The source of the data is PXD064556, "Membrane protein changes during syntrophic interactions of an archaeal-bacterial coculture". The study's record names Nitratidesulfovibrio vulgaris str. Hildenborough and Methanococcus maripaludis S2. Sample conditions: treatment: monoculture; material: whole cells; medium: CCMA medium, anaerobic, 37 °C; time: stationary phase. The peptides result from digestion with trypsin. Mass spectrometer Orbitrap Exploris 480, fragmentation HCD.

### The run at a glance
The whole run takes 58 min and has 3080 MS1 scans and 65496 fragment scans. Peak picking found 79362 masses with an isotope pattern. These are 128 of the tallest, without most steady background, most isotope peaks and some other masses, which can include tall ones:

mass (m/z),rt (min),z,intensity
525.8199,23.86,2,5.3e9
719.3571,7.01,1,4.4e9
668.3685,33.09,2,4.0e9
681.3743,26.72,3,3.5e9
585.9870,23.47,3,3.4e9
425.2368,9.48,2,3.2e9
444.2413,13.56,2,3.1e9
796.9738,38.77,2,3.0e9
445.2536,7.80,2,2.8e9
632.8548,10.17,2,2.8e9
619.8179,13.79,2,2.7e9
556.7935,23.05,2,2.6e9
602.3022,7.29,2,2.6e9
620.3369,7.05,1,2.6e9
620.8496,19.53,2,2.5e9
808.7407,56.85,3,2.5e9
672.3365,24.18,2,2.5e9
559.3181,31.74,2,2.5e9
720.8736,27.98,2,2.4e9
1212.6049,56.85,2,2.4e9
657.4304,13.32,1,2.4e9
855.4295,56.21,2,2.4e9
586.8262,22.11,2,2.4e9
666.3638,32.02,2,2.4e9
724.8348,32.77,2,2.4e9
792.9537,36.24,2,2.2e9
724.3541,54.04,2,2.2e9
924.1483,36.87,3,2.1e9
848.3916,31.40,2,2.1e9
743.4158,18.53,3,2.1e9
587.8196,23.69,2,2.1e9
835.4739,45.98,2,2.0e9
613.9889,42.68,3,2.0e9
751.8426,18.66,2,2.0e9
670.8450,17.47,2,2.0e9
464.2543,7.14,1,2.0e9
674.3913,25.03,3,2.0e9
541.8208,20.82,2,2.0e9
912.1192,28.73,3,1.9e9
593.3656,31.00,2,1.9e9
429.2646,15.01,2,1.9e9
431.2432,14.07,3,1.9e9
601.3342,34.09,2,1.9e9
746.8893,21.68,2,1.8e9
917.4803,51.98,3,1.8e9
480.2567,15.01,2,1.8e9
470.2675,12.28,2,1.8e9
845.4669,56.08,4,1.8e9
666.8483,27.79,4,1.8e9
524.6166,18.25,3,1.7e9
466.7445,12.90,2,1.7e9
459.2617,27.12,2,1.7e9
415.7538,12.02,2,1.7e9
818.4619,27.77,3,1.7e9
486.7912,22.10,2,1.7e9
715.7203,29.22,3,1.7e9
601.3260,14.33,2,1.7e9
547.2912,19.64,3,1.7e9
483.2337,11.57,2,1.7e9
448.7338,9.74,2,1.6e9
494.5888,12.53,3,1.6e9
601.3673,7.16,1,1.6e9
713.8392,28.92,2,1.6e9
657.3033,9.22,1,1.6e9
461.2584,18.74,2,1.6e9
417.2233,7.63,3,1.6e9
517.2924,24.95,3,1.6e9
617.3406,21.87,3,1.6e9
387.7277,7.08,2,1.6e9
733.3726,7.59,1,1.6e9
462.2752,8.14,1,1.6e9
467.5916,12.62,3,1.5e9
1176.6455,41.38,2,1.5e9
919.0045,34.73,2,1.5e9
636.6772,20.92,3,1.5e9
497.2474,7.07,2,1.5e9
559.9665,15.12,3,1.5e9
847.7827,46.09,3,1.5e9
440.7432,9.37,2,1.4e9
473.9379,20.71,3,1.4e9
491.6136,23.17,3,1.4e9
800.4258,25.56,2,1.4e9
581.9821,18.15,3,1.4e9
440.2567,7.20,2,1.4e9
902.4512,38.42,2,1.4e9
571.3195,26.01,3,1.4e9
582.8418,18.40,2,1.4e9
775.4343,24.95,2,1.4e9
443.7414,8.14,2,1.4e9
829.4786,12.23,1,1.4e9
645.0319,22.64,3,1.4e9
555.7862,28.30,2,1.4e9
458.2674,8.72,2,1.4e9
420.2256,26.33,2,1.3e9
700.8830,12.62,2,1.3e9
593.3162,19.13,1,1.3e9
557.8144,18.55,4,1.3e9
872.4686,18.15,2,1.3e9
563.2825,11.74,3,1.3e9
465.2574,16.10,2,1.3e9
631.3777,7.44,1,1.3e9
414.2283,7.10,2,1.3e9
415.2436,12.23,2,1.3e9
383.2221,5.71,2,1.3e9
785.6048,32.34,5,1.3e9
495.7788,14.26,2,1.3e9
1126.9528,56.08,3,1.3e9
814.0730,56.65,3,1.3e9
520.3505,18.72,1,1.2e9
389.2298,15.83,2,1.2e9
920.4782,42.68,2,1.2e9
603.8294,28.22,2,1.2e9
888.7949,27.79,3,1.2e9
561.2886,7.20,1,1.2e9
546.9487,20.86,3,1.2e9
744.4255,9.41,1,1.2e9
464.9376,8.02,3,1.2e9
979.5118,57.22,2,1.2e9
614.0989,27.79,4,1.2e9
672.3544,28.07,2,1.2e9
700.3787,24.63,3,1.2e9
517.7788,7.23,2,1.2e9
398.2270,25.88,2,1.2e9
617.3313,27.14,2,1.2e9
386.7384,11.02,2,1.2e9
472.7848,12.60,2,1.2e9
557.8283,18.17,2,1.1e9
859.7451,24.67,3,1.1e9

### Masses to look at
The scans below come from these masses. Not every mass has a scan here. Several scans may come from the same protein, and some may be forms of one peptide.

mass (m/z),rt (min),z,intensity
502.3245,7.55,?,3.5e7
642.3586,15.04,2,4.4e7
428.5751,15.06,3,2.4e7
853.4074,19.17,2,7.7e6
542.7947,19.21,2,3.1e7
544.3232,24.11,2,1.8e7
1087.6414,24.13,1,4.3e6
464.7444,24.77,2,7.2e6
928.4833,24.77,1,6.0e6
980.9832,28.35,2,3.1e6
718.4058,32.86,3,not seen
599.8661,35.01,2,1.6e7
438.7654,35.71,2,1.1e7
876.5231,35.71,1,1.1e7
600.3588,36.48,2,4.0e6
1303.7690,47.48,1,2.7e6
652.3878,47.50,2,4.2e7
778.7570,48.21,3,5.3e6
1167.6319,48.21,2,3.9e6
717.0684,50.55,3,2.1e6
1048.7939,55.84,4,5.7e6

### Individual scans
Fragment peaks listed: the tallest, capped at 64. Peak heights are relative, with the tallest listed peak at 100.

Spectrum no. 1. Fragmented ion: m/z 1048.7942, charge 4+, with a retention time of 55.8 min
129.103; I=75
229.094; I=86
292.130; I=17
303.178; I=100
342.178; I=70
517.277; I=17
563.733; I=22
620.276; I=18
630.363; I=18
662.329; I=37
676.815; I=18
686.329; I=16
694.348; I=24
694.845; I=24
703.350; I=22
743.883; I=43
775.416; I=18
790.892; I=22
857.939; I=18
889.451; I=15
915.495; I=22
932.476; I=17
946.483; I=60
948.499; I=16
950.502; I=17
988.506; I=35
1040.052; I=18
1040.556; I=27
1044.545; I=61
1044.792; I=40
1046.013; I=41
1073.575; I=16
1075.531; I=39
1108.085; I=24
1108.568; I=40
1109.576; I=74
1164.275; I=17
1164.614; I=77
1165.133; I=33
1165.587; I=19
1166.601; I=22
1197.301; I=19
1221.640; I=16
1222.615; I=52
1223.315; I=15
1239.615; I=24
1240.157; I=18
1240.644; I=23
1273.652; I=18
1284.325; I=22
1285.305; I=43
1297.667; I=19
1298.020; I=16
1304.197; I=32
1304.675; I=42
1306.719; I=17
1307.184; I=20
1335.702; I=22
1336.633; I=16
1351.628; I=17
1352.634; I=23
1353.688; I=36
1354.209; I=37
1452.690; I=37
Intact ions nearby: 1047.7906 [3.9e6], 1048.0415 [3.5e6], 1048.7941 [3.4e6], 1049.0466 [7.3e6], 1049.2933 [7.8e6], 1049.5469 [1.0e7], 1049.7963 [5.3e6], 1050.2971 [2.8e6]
Peak identities: 303.178 [y2+]; 662.329 [y5+]; 775.416 [y6+]; 889.451 [y7+]; 946.483 [y8+]; 1075.531 [y9+]; 1351.628 [y11+]; 1452.690 [y12+]; 790.892 [y13++]; 988.506 [y17++]; 1109.576 [y19++]; 1353.688 [y23++]; 1284.325 [y33+++]; 229.094 [b2+]; 342.178 [b3+]; 703.350 [b6+]; 1073.575 [b9+]; 1273.652 [b11+]; 694.348 [b12++]; 743.883 [b13++]; 857.939 [b15++]; 1297.667 [b23-H2O++]; 1044.545 [precursor-NH3++++]; 694.845 [b12++ 13C]; 1044.792 [precursor-NH3++++ 13C]; 1352.634 [y11+ 13C]
Interpretation: NNIFDVKELAENVVEFLKNPNAIKTEFEGNIMLDQR
Reliability: 99%
Other contenders: none in contention
Protein: Modulator of DNA gyrase (MMP1525, Q6LX28)

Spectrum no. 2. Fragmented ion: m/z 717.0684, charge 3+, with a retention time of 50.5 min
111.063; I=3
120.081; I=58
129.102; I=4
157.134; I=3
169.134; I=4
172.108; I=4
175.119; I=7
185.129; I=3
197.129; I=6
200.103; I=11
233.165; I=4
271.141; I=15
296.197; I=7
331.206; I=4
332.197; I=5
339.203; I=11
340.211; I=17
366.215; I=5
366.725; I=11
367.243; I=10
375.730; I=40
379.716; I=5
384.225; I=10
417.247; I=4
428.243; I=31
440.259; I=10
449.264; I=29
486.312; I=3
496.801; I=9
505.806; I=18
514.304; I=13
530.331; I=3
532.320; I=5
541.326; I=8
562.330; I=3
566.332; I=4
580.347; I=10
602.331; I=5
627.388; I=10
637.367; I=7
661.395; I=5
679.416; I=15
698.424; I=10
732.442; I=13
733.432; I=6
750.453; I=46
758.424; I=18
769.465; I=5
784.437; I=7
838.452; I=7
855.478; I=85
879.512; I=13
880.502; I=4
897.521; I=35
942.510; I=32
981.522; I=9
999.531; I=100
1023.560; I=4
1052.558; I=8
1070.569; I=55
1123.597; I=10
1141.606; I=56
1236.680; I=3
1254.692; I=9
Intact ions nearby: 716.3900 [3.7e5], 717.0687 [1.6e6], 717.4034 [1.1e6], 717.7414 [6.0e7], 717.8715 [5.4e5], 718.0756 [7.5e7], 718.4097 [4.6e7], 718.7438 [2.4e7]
Peak identities: 1023.560 [y8+]; 942.510 [b8+]; 637.367 [b11++]; 129.102 [y1-H2O+]; 197.129 [b2-H2O+]; 120.081 [Imm-F]
Interpretation: LTEKELIDALFEMKDILK
Reliability: 60%
Other contenders: none in contention
Protein: Modulator of DNA gyrase (MMP1525, Q6LX28), if the peptide is right
Likely interfering peptide: QAAIPVVAFIAAGSPPMILER/3 at m/z 717.74, with 175.119 [y1+]; 200.103 [b2+]; 271.141 [b3+]; 384.225 [b4+]; 417.247 [y3+]; 530.331 [y4+]; 580.347 [b6+]; 679.416 [b7+]; 750.453 [b8+]; 758.424 [y6+]; 855.478 [y7+]; 897.521 [b9+]; 999.531 [y9+]; 1070.569 [y10+]; 1141.606 [y11+]; 1254.692 [y12+]

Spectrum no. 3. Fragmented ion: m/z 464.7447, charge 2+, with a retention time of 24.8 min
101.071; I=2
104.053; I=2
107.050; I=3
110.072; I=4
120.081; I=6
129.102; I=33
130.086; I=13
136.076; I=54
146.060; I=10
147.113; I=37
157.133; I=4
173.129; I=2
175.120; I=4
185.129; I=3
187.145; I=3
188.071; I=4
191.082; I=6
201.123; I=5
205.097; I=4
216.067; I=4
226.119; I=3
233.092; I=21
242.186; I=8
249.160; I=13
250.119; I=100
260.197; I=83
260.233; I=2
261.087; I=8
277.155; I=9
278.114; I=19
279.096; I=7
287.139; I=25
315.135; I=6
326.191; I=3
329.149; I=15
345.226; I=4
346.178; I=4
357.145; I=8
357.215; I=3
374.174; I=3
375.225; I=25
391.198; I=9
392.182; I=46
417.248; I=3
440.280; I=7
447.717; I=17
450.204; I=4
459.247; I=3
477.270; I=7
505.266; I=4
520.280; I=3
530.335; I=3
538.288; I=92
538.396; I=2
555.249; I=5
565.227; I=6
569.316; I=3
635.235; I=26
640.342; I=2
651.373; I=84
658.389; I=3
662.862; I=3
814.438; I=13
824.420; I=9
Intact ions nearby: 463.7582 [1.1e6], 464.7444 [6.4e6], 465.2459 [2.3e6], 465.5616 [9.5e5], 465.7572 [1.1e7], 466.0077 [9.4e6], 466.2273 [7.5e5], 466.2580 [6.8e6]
Peak identities: 147.113 [y1+]; 260.197 [y2+]; 375.225 [y3+]; 538.288 [y4+]; 651.373 [y5+]; 326.191 [y5++]; 814.438 [y6+]; 278.114 [b2+]; 391.198 [b3+]; 129.102 [y1-H2O+]; 130.086 [y1-NH3+]; 242.186 [y2-H2O+]; 357.215 [y3-H2O+]; 520.280 [y4-H2O+]; 261.087 [b2-NH3+]; 374.174 [b3-NH3+]; 250.119 [a2+]; 249.160 [internal-YL-CO]; 277.155 [internal-YL]; 279.096 [internal-YD]; 392.182 [internal-LYD]; 505.266 [internal-LYDI]; 555.249 [internal-YLYD]; 136.076 [Imm-Y]
Interpretation: NYLYDIK
Reliability: 99%
Other contenders: none in contention
Protein: Modulator of DNA gyrase (MMP1525, Q6LX28)

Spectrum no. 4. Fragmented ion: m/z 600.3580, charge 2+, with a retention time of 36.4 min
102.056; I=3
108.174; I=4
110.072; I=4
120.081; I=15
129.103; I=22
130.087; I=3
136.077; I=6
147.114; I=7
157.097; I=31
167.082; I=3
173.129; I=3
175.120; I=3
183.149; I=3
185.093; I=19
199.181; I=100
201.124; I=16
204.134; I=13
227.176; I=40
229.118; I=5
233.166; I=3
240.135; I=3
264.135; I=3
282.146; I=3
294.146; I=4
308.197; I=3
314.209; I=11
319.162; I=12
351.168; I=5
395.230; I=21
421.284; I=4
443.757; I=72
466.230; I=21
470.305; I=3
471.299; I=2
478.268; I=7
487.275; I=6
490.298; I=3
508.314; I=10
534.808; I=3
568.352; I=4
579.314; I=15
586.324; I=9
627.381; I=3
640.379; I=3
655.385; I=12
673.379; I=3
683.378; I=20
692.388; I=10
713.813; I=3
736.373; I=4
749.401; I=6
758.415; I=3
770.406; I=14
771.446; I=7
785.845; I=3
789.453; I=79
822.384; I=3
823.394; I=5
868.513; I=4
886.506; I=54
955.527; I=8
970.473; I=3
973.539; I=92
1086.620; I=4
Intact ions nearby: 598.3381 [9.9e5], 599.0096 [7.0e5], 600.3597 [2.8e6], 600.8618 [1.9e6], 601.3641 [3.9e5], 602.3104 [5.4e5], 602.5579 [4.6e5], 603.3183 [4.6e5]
Peak identities: 147.114 [y1+]; 204.134 [y2+]; 319.162 [y3+]; 466.230 [y4+]; 579.314 [y5+]; 789.453 [y7+]; 395.230 [y7++]; 886.506 [y8+]; 443.757 [y8++]; 973.539 [y9+]; 487.275 [y9++]; 1086.620 [y10+]; 227.176 [b2+]; 314.209 [b3+]; 508.314 [b5+]; 129.103 [y1-H2O+]; 130.087 [y1-NH3+]; 955.527 [y9-H2O+]; 478.268 [y9-H2O++]; 534.808 [y10-H2O++]; 199.181 [a2+]; 157.097 [internal-SP-CO]; 167.082 [internal-SP-H2O]; 173.129 [internal-IS-CO]; 185.093 [internal-SP]; 201.124 [internal-IS]; 264.135 [internal-SPP-H2O]; 282.146 [internal-SPP]; 308.197 [internal-PPL]; 421.284 [internal-PPLL]; 471.299 [internal-PLLF]; 568.352 [internal-PPLLF]; 586.324 [internal-PLLFN(deam)]; 683.378 [internal-PPLLFN(deam)]; 120.081 [Imm-F]
Interpretation: LISPPLLFN(deam)GK
Reliability: 99%
Other contenders: none in contention
Protein: Modulator of DNA gyrase (MMP1525, Q6LX28)

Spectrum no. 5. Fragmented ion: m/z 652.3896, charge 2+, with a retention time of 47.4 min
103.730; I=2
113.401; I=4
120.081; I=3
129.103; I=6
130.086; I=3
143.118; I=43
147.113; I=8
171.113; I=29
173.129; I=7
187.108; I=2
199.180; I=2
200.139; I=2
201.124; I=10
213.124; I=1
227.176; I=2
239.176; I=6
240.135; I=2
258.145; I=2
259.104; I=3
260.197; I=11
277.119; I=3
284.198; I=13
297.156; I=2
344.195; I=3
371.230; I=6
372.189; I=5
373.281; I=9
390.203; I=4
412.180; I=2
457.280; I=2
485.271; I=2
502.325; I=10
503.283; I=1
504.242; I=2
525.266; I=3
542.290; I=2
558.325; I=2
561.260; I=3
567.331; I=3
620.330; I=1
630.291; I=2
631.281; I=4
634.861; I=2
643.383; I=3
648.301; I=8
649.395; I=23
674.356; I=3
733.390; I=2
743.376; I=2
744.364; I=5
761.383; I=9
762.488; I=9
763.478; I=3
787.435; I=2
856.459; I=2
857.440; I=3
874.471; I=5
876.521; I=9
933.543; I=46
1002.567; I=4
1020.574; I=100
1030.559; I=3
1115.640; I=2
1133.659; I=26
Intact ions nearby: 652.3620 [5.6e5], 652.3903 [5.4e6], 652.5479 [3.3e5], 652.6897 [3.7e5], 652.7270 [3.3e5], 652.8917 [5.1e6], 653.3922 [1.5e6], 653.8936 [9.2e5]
Peak identities: 147.113 [y1+]; 260.197 [y2+]; 373.281 [y3+]; 502.325 [y4+]; 649.395 [y5+]; 876.521 [y7+]; 933.543 [y8+]; 1020.574 [y9+]; 1133.659 [y10+]; 567.331 [y10++]; 171.113 [b2+]; 284.198 [b3+]; 371.230 [b4+]; 542.290 [b6+]; 129.103 [y1-H2O+]; 130.086 [y1-NH3+]; 1002.567 [y9-H2O+]; 1115.640 [y10-H2O+]; 558.325 [y10-H2O++]; 525.266 [b6-NH3+]; 143.118 [a2+]; 643.383 [precursor-H2O++]; 173.129 [internal-LS-CO]; 199.180 [internal-LL-CO]; 201.124 [internal-LS]; 227.176 [internal-LL]; 240.135 [internal-LSG-H2O]; 258.145 [internal-LSG]; 259.104 [internal-SGN]; 277.119 [internal-FE]; 372.189 [internal-LSGN]; 390.203 [internal-IFE]; 120.081 [Imm-F]
Interpretation: GLLSGNIFEILK
Reliability: 99%
Other contenders: none in contention
Protein: Modulator of DNA gyrase (MMP1525, Q6LX28)

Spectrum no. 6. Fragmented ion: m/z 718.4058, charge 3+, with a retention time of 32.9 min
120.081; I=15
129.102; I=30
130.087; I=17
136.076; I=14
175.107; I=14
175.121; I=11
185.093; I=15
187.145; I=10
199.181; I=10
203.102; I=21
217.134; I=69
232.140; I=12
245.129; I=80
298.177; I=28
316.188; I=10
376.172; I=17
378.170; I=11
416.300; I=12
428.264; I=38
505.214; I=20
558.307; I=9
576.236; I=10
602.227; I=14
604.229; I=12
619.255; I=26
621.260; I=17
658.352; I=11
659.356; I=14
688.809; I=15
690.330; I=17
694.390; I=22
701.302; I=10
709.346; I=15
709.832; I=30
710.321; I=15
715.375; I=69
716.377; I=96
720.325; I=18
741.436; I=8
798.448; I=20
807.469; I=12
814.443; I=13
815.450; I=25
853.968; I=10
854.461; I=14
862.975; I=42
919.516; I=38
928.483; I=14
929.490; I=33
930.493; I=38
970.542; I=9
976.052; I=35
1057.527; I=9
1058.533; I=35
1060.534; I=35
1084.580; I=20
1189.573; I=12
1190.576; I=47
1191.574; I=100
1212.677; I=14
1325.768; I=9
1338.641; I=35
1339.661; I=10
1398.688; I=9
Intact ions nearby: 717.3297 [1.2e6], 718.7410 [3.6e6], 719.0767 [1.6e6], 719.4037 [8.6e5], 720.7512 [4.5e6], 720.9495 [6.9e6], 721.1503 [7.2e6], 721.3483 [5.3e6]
Peak identities: 175.121 [y1+]; 416.300 [y3+]; 694.390 [y5+]; 807.469 [y6+]; 970.542 [y7+]; 1084.580 [y8+]; 1212.677 [y9+]; 1325.768 [y10+]; 741.436 [y12++]; 798.448 [y13++]; 862.975 [y14++]; 919.516 [y15++]; 976.052 [y16++]; 203.102 [b2+]; 316.188 [b3+]; 558.307 [b5+]; 853.968 [y14-H2O++]; 854.461 [y14-NH3++]; 185.093 [b2-H2O+]; 298.177 [b3-H2O+]; 175.107 [a2+]; 136.076 [Imm-Y]
Interpretation: TTLIENGVLKNYLYDIKR
Reliability: 99%
Other contenders: none in contention
Protein: Modulator of DNA gyrase (MMP1525, Q6LX28)

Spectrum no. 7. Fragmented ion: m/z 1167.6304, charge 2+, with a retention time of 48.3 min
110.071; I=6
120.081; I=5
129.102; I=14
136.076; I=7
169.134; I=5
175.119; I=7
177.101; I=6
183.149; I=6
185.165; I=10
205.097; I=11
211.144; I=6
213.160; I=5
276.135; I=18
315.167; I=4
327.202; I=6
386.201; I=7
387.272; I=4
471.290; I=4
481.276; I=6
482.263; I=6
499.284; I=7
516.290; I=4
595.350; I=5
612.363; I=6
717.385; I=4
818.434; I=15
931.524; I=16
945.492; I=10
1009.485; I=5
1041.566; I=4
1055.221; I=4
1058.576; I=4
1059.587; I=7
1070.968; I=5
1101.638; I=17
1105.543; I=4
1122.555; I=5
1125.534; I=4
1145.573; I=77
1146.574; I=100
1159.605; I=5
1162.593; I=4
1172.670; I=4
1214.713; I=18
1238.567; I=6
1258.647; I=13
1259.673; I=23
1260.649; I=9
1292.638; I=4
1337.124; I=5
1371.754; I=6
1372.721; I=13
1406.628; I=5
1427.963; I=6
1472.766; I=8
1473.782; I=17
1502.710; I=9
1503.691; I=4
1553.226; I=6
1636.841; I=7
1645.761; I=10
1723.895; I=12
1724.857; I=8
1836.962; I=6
Peak identities: 175.119 [y1+]; 516.290 [y4+]; 1145.573 [y10+]; 1258.647 [y11+]; 1371.754 [y12+]; 1472.766 [y13+]; 818.434 [y14++]; 386.201 [b4+]; 499.284 [b5+]; 612.363 [b6+]; 481.276 [b5-H2O+]; 482.263 [b5-NH3+]; 595.350 [b6-NH3+]; 945.492 [b9-H2O+]; 1058.576 [b10-H2O+]; 1059.587 [b10-NH3+]; 1172.670 [b11-NH3+]; 471.290 [a5+]; 315.167 [internal-LNS]; 120.081 [Imm-F]; 136.076 [Imm-Y]; 1146.574 [y10+ 13C]
Interpretation: ALNSLLSYTLIPAFNAENVQR
Reliability: 99%
Other contenders: none in contention
Protein: Modulator of DNA gyrase (MMP1525, Q6LX28)

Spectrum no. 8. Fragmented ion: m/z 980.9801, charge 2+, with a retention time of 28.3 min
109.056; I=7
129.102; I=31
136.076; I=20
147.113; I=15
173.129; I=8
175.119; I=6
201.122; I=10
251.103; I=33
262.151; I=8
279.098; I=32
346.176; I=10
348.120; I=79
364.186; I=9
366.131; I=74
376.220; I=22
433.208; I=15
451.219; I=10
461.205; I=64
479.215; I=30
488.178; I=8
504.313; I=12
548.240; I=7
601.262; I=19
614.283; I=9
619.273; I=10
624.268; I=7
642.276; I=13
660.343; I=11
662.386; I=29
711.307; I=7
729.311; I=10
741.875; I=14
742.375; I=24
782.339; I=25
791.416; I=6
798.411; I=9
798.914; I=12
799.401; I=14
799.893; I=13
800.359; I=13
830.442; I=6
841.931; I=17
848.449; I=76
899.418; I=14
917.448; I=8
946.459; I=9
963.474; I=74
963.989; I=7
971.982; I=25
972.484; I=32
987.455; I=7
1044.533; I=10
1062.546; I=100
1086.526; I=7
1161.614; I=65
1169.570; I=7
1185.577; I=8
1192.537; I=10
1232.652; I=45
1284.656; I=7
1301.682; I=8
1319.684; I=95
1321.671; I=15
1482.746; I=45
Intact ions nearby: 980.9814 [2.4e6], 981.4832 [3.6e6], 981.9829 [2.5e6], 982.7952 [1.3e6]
Peak identities: 147.113 [y1+]; 376.220 [y3+]; 504.313 [y4+]; 662.386 [y6+]; 791.416 [y7+]; 848.449 [y8+]; 963.474 [y9+]; 1062.546 [y10+]; 1161.614 [y11+]; 1232.652 [y12+]; 1319.684 [y13+]; 660.343 [y13++]; 1482.746 [y14+]; 741.875 [y14++]; 798.411 [y15++]; 841.931 [y16++]; 279.098 [b2+]; 366.131 [b3+]; 479.215 [b4+]; 642.276 [b5+]; 729.311 [b6+]; 800.359 [b7+]; 899.418 [b8+]; 129.102 [y1-H2O+]; 830.442 [y8-H2O+]; 946.459 [y9-NH3+]; 1044.533 [y10-H2O+]; 1301.682 [y13-H2O+]; 348.120 [b3-H2O+]; 461.205 [b4-H2O+]; 624.268 [b5-H2O+]; 711.307 [b6-H2O+]; 782.339 [b7-H2O+]; 251.103 [a2+]; 451.219 [a4+]; 614.283 [a5+]; 971.982 [precursor-H2O++]; 173.129 [internal-SL-CO]; 201.122 [internal-SL]; 346.176 [internal-YSL-H2O]; 364.186 [internal-YSL]; 136.076 [Imm-Y]; 742.375 [y14++ 13C]; 798.914 [y15++ 13C]; 972.484 [precursor-H2O++ 13C]
Interpretation: DYSLYSAVVDGEGTKTQK
Reliability: 99%
Other contenders: none in contention
Protein: Modulator of DNA gyrase (MMP1525, Q6LX28)
Likely interfering peptide: DFTPSEVVVYDKYENR/2 at m/z 980.97, with 175.119 [y1+]; 548.240 [b5+]; 987.455 [y7+]; 1086.526 [y8+]; 1284.656 [y10+]

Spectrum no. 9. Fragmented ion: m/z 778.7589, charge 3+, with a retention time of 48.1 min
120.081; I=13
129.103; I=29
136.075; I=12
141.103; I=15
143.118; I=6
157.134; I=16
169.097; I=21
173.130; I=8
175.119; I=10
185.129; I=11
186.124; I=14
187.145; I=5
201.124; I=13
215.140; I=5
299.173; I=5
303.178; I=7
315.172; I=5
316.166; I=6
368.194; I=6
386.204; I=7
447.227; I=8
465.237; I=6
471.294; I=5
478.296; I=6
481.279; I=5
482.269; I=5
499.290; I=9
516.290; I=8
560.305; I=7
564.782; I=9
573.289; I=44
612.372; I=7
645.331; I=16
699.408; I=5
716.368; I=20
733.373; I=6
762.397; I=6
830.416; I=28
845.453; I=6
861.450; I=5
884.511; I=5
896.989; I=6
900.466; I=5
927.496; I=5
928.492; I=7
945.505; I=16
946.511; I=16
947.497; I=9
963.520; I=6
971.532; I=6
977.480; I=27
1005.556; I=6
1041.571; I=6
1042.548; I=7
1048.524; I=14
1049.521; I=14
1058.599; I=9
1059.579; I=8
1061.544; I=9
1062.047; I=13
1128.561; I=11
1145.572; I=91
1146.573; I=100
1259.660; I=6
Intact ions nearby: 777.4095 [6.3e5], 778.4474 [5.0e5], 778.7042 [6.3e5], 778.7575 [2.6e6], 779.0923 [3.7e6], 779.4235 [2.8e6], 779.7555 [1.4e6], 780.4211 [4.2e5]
Same neutral mass as scan 7, in a different charge state and at about the same time. Recurring here: that scan's b4+, b5+, b6+, y1+, y4+ and y10+.
Peak identities: 175.119 [y1+]; 303.178 [y2+]; 516.290 [y4+]; 645.331 [y5+]; 716.368 [y6+]; 830.416 [y7+]; 977.480 [y8+]; 1048.524 [y9+]; 1145.572 [y10+]; 573.289 [y10++]; 185.129 [b2+]; 299.173 [b3+]; 386.204 [b4+]; 499.290 [b5+]; 612.372 [b6+]; 699.408 [b7+]; 963.520 [b9+]; 1128.561 [y10-NH3+]; 564.782 [y10-NH3++]; 368.194 [b4-H2O+]; 481.279 [b5-H2O+]; 482.269 [b5-NH3+]; 845.453 [b8-NH3+]; 945.505 [b9-H2O+]; 1058.599 [b10-H2O+]; 1059.579 [b10-NH3+]; 157.134 [a2+]; 471.294 [a5+]; 141.103 [internal-PA-CO]; 169.097 [internal-PA]; 173.130 [internal-SL-CO]; 187.145 [internal-TL-CO]; 201.124 [internal-SL]; 215.140 [internal-TL]; 316.166 [internal-PAF]; 465.237 [internal-LSYT]; 120.081 [Imm-F]; 136.075 [Imm-Y]; 946.511 [b9-H2O+ 13C]; 1049.521 [y9+ 13C]; 1146.573 [y10+ 13C]
Interpretation: ALNSLLSYTLIPAFNAENVQR
Reliability: 99%
Other contenders: none in contention
Protein: Modulator of DNA gyrase (MMP1525, Q6LX28)

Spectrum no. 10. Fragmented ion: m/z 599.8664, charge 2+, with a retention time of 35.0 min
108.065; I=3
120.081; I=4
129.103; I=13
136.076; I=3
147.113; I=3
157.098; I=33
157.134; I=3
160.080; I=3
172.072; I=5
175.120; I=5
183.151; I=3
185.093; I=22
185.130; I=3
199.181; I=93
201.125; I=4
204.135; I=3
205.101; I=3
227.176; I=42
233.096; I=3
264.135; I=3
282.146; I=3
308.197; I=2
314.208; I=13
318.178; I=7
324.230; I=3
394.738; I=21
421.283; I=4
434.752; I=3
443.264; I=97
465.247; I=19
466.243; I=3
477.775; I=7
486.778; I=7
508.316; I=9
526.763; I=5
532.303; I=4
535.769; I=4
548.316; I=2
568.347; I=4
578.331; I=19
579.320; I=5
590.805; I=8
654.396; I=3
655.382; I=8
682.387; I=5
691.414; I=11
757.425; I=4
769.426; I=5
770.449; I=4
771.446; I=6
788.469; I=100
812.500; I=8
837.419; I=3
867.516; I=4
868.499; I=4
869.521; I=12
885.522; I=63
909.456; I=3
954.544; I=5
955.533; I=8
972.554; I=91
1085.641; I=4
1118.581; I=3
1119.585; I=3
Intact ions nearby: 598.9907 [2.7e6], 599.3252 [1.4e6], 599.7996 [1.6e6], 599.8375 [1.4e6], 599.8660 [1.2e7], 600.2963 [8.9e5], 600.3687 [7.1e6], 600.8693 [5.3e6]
Compared with scan 4, the neutral mass is about 0.98 Da lighter. The peaks in common include scan 4's b2+, b3+, b5+, y1+ and y2+. Shifted by that mass, divided by the ion's charge: that scan's y3+ to 318.178, y4+ to 465.247, y5+ to 578.331, y7+ to 788.469, y7++ to 394.738.
Peak identities: 147.113 [y1+]; 204.135 [y2+]; 318.178 [y3+]; 465.247 [y4+]; 578.331 [y5+]; 691.414 [y6+]; 788.469 [y7+]; 394.738 [y7++]; 885.522 [y8+]; 443.264 [y8++]; 972.554 [y9+]; 486.778 [y9++]; 1085.641 [y10+]; 227.176 [b2+]; 314.208 [b3+]; 508.316 [b5+]; 129.103 [y1-H2O+]; 771.446 [y7-NH3+]; 868.499 [y8-NH3+]; 434.752 [y8-NH3++]; 954.544 [y9-H2O+]; 955.533 [y9-NH3+]; 477.775 [y9-H2O++]; 199.181 [a2+]; 157.098 [internal-SP-CO]; 172.072 [internal-NG]; 185.093 [internal-SP]; 201.125 [internal-IS]; 264.135 [internal-SPP-H2O]; 282.146 [internal-SPP]; 308.197 [internal-PPL]; 324.230 [internal-PLL]; 421.283 [internal-PPLL]; 568.347 [internal-PPLLF]; 120.081 [Imm-F]
Interpretation: LISPPLLFNGK
Reliability: 99%
Other contenders: none in contention
Protein: Modulator of DNA gyrase (MMP1525, Q6LX28)

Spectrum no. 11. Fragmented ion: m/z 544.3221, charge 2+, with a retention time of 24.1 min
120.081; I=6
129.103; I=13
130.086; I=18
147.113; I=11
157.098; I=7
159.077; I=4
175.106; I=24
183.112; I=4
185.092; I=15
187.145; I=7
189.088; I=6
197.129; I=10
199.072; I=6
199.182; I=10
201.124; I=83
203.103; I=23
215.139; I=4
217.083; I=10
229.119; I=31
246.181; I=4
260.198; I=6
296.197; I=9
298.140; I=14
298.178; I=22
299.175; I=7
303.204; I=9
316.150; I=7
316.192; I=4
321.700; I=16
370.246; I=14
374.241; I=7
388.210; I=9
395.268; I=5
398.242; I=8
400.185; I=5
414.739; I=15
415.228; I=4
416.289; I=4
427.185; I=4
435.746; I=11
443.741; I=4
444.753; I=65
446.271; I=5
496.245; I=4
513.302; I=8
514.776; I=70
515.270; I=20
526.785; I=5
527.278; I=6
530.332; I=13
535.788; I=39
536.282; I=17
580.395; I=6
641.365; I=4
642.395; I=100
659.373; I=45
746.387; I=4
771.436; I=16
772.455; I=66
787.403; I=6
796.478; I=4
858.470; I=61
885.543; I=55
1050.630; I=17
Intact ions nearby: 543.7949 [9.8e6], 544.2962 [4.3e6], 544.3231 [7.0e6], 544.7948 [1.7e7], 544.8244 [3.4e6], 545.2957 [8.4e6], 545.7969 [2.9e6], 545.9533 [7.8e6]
Against scan 6, this peptide measures about 1065.57 Da lighter. Recurring here: that scan's b2+ and b3+. Moved by the same mass: that scan's y9+ to 147.113 (y1+ here), y10+ to 260.198 (y2+ here).
Peak identities: 147.113 [y1+]; 260.198 [y2+]; 416.289 [y4+]; 530.332 [y5+]; 659.373 [y6+]; 772.455 [y7+]; 885.543 [y8+]; 203.103 [b2+]; 316.192 [b3+]; 129.103 [y1-H2O+]; 130.086 [y1-NH3+]; 513.302 [y5-NH3+]; 641.365 [y6-H2O+]; 185.092 [b2-H2O+]; 298.178 [b3-H2O+]; 175.106 [a2+]; 400.185 [internal-ENGV]
Interpretation: TTLIENGVLK
Reliability: 99%
Other contenders: none in contention
Protein: Modulator of DNA gyrase (MMP1525, Q6LX28)

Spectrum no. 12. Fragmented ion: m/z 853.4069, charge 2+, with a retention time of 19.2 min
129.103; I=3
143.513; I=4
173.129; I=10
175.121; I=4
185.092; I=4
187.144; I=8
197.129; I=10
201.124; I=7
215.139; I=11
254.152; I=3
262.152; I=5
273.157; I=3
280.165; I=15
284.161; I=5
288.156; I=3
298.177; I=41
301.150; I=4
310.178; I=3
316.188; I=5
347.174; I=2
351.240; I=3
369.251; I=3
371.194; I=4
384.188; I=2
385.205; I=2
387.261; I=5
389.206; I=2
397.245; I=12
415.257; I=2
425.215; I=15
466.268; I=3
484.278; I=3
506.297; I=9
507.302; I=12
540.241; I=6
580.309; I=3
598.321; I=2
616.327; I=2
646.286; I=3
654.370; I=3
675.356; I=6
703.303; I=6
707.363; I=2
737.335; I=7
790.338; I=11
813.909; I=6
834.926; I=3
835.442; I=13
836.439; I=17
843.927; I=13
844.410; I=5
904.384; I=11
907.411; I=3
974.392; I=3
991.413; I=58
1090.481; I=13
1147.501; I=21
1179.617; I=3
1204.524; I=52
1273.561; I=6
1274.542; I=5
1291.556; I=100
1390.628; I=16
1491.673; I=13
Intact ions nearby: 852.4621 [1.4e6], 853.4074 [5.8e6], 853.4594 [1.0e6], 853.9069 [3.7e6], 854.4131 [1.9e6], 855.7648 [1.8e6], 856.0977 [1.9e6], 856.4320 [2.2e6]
Peak identities: 175.121 [y1+]; 262.152 [y2+]; 425.215 [y3+]; 540.241 [y4+]; 703.303 [y5+]; 790.338 [y6+]; 904.384 [y7+]; 991.413 [y8+]; 1090.481 [y9+]; 1147.501 [y10+]; 1204.524 [y11+]; 1291.556 [y12+]; 646.286 [y12++]; 1390.628 [y13+]; 1491.673 [y14+]; 215.139 [b2+]; 316.188 [b3+]; 415.257 [b4+]; 616.327 [b7+]; 974.392 [y8-NH3+]; 1274.542 [y12-NH3+]; 737.335 [y14-H2O++]; 197.129 [b2-H2O+]; 298.177 [b3-H2O+]; 397.245 [b4-H2O+]; 484.278 [b5-H2O+]; 598.321 [b7-H2O+]; 187.144 [a2+]; 387.261 [a4+]; 844.410 [precursor-H2O++]; 173.129 [internal-TV-CO]; 201.124 [internal-TV]; 288.156 [internal-TVS]; 301.150 [internal-VSN]; 389.206 [internal-TTVS]
Interpretation: ITTVSGGVSNSYDYSR
Reliability: 99%
Other contenders: none in contention
Protein: Modulator of DNA gyrase (MMP1525, Q6LX28)

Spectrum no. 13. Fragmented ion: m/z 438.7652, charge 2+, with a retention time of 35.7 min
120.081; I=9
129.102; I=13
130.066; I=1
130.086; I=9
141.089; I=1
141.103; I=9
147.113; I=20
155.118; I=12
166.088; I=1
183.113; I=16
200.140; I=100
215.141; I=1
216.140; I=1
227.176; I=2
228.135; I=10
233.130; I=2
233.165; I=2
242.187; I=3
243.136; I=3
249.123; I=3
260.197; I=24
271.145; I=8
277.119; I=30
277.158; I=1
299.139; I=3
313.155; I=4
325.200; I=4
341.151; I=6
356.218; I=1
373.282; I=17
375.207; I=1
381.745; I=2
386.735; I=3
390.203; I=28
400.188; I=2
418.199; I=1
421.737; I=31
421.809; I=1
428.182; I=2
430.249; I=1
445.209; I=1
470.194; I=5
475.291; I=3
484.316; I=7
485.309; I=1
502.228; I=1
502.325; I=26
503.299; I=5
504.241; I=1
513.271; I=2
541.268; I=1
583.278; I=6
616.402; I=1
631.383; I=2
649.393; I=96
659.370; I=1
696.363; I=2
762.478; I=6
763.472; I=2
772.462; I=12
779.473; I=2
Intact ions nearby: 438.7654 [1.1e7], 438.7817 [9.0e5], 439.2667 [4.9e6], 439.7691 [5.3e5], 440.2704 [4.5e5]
Against scan 5, the neutral mass is about 427.25 Da lighter. Recurring here: scan 5's y1+, y2+, y3+, y4+ and y5+.
Peak identities: 147.113 [y1+]; 260.197 [y2+]; 373.282 [y3+]; 502.325 [y4+]; 649.393 [y5+]; 325.200 [y5++]; 762.478 [y6+]; 381.745 [y6++]; 228.135 [b2+]; 375.207 [b3+]; 504.241 [b4+]; 129.102 [y1-H2O+]; 130.086 [y1-NH3+]; 242.187 [y2-H2O+]; 484.316 [y4-H2O+]; 631.383 [y5-H2O+]; 200.140 [a2+]; 430.249 [precursor-NH3++]; 215.141 [internal-EI-CO]; 227.176 [internal-IL]; 243.136 [internal-EI]; 249.123 [internal-FE-CO]; 277.119 [internal-FE]; 356.218 [internal-EIL]; 390.203 [internal-IFE]; 120.081 [Imm-F]
Interpretation: NIFEILK
Reliability: 99%
Other contenders: none in contention
Protein: Modulator of DNA gyrase (MMP1525, Q6LX28)

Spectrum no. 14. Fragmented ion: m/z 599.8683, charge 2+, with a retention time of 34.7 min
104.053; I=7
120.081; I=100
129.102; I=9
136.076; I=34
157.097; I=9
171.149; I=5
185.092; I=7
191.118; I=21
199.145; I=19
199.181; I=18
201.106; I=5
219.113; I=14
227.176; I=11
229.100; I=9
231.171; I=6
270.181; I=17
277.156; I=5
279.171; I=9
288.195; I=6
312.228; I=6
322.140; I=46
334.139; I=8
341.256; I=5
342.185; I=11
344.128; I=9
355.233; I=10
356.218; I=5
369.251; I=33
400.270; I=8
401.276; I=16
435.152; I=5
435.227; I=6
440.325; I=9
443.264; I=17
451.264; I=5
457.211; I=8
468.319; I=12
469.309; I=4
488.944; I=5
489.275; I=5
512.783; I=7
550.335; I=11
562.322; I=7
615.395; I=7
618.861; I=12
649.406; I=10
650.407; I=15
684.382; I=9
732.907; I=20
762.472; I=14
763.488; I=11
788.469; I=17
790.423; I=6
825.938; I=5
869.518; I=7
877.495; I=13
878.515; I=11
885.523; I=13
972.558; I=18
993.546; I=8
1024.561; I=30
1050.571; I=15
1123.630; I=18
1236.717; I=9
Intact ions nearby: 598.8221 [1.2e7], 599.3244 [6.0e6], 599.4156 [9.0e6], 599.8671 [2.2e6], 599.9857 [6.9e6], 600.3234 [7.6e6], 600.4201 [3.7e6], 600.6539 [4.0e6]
Same precursor as scan 10 and at about the same time. Shared peaks include scan 10's b2+, y7+, y8+, y8++ and y9+.
Peak identities: 788.469 [y7+]; 885.523 [y8+]; 443.264 [y8++]; 972.558 [y9+]; 227.176 [b2+]; 129.102 [y1-H2O+]; 199.181 [a2+]; 120.081 [Imm-F]
Interpretation: LISPPLLFNGK
Reliability: 90%
Other contenders: none in contention
Protein: Modulator of DNA gyrase (MMP1525, Q6LX28)
Likely interfering peptide: FGDDLVVYIR/2 at m/z 598.82, with 435.152 [b4+]; 451.264 [y3+]; 550.335 [y4+]; 649.406 [y5+]

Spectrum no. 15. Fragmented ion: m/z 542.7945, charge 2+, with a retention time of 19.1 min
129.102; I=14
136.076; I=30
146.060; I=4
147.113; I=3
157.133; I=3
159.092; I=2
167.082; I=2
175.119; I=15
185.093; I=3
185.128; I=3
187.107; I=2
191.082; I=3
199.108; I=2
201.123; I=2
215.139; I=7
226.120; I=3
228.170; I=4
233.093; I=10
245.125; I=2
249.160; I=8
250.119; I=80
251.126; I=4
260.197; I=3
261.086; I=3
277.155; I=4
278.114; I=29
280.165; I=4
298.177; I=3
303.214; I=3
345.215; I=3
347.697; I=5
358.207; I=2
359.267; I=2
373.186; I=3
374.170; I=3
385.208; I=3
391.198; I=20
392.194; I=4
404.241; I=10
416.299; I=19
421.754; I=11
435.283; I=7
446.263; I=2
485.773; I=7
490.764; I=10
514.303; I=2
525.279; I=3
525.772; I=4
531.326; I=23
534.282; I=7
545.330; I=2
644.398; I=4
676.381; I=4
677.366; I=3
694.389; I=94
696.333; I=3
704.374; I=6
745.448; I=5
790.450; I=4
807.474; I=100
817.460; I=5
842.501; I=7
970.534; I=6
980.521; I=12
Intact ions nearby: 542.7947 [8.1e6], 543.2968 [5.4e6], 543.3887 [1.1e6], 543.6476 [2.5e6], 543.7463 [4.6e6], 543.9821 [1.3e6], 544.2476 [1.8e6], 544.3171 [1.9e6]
Relative to scan 3, this peptide measures about 156.10 Da heavier. The peaks in common include scan 3's b2+ and b3+. Moved by the same mass: scan 3's y1+ to 303.214 (y2+ here), y2+ to 416.299 (y3+ here), y3+ to 531.326 (y4+ here), y4+ to 694.389 (y5+ here), y5+ to 807.474 (y6+ here).
Peak identities: 175.119 [y1+]; 303.214 [y2+]; 416.299 [y3+]; 531.326 [y4+]; 694.389 [y5+]; 347.697 [y5++]; 807.474 [y6+]; 404.241 [y6++]; 970.534 [y7+]; 485.773 [y7++]; 278.114 [b2+]; 391.198 [b3+]; 514.303 [y4-NH3+]; 676.381 [y5-H2O+]; 677.366 [y5-NH3+]; 790.450 [y6-NH3+]; 261.086 [b2-NH3+]; 373.186 [b3-H2O+]; 374.170 [b3-NH3+]; 250.119 [a2+]; 534.282 [precursor-NH3++]; 249.160 [internal-YL-CO]; 277.155 [internal-YL]; 136.076 [Imm-Y]
Interpretation: NYLYDIKR
Reliability: 99%
Other contenders: none in contention
Protein: Modulator of DNA gyrase (MMP1525, Q6LX28)

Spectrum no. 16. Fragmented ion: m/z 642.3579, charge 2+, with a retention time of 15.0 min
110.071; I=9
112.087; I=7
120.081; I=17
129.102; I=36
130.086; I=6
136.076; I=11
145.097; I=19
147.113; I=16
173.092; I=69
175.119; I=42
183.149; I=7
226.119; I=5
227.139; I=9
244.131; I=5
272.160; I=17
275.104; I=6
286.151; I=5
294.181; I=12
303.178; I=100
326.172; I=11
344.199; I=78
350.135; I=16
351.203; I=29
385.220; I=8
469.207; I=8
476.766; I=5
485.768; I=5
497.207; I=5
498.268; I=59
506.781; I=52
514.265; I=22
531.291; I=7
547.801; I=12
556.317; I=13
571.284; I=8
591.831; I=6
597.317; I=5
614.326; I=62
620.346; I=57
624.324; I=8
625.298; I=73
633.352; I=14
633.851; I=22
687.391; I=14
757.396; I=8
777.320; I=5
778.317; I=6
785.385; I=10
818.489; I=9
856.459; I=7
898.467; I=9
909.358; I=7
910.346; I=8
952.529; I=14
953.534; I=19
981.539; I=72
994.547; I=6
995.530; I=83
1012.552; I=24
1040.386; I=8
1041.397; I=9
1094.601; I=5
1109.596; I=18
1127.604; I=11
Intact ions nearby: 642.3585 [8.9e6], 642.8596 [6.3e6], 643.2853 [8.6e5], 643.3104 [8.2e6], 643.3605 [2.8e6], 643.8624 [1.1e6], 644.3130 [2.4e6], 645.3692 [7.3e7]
Peak identities: 175.119 [y1+]; 303.178 [y2+]; 531.291 [y4+]; 687.391 [y5+]; 344.199 [y5++]; 1012.552 [y8+]; 506.781 [y8++]; 556.317 [y9++]; 591.831 [y10++]; 173.092 [b2+]; 272.160 [b3+]; 981.539 [b9+]; 1109.596 [b10+]; 286.151 [y2-NH3+]; 514.265 [y4-NH3+]; 785.385 [y6-NH3+]; 898.467 [y7-NH3+]; 994.547 [y8-H2O+]; 995.530 [y8-NH3+]; 498.268 [y8-NH3++]; 1094.601 [y9-NH3+]; 547.801 [y9-NH3++]; 351.203 [b4-H2O+]; 145.097 [a2+]; 633.352 [precursor-H2O++]; 633.851 [precursor-NH3++]; 326.172 [internal-PLD]; 385.220 [internal-LDR]; 112.087 [Imm-R-NH3]
Interpretation: TAVPLDRVEQR
Reliability: 99%
Other contenders: none in contention
Protein: Modulator of DNA gyrase (MMP1525, Q6LX28)

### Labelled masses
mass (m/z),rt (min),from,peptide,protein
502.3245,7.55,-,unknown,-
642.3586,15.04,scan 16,TAVPLDRVEQR,Modulator of DNA gyrase (Q6LX28)
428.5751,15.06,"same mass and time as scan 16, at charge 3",TAVPLDRVEQR,Modulator of DNA gyrase (Q6LX28)
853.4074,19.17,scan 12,ITTVSGGVSNSYDYSR,Modulator of DNA gyrase (Q6LX28)
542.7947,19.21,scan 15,NYLYDIKR,Modulator of DNA gyrase (Q6LX28)
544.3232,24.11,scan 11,TTLIENGVLK,Modulator of DNA gyrase (Q6LX28)
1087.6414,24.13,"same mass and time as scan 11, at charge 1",TTLIENGVLK,Modulator of DNA gyrase (Q6LX28)
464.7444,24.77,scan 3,NYLYDIK,Modulator of DNA gyrase (Q6LX28)
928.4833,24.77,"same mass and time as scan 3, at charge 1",NYLYDIK,Modulator of DNA gyrase (Q6LX28)
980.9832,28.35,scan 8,DYSLYSAVVDGEGTKTQK,Modulator of DNA gyrase (Q6LX28)
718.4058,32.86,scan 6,TTLIENGVLKNYLYDIKR,Modulator of DNA gyrase (Q6LX28)
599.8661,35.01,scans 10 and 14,LISPPLLFNGK,Modulator of DNA gyrase (Q6LX28)
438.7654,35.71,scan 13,NIFEILK,Modulator of DNA gyrase (Q6LX28)
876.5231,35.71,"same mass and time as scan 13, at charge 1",NIFEILK,Modulator of DNA gyrase (Q6LX28)
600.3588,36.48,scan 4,LISPPLLFN(deam)GK,Modulator of DNA gyrase (Q6LX28)
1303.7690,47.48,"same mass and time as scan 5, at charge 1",GLLSGNIFEILK,Modulator of DNA gyrase (Q6LX28)
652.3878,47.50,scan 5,GLLSGNIFEILK,Modulator of DNA gyrase (Q6LX28)
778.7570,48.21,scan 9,ALNSLLSYTLIPAFNAENVQR,Modulator of DNA gyrase (Q6LX28)
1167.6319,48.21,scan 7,ALNSLLSYTLIPAFNAENVQR,Modulator of DNA gyrase (Q6LX28)
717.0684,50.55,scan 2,LTEKELIDALFEMKDILK (uncertain),"Modulator of DNA gyrase (Q6LX28), if the peptide is right"
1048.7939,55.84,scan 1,NNIFDVKELAENVVEFLKNPNAIKTEFEGNIMLDQR,Modulator of DNA gyrase (Q6LX28)

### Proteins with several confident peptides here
- Scans 1, 3, 4, 5, 6, 7, 8, 9, 10, 11, 12, 13, 14, 15 and 16: 12 peptides of Modulator of DNA gyrase (MMP1525, Q6LX28). These scans cover residues 132-147, 183-239, 266-301, 382-404 and 407-417 of its 420 residues. Scan 2 may belong here too.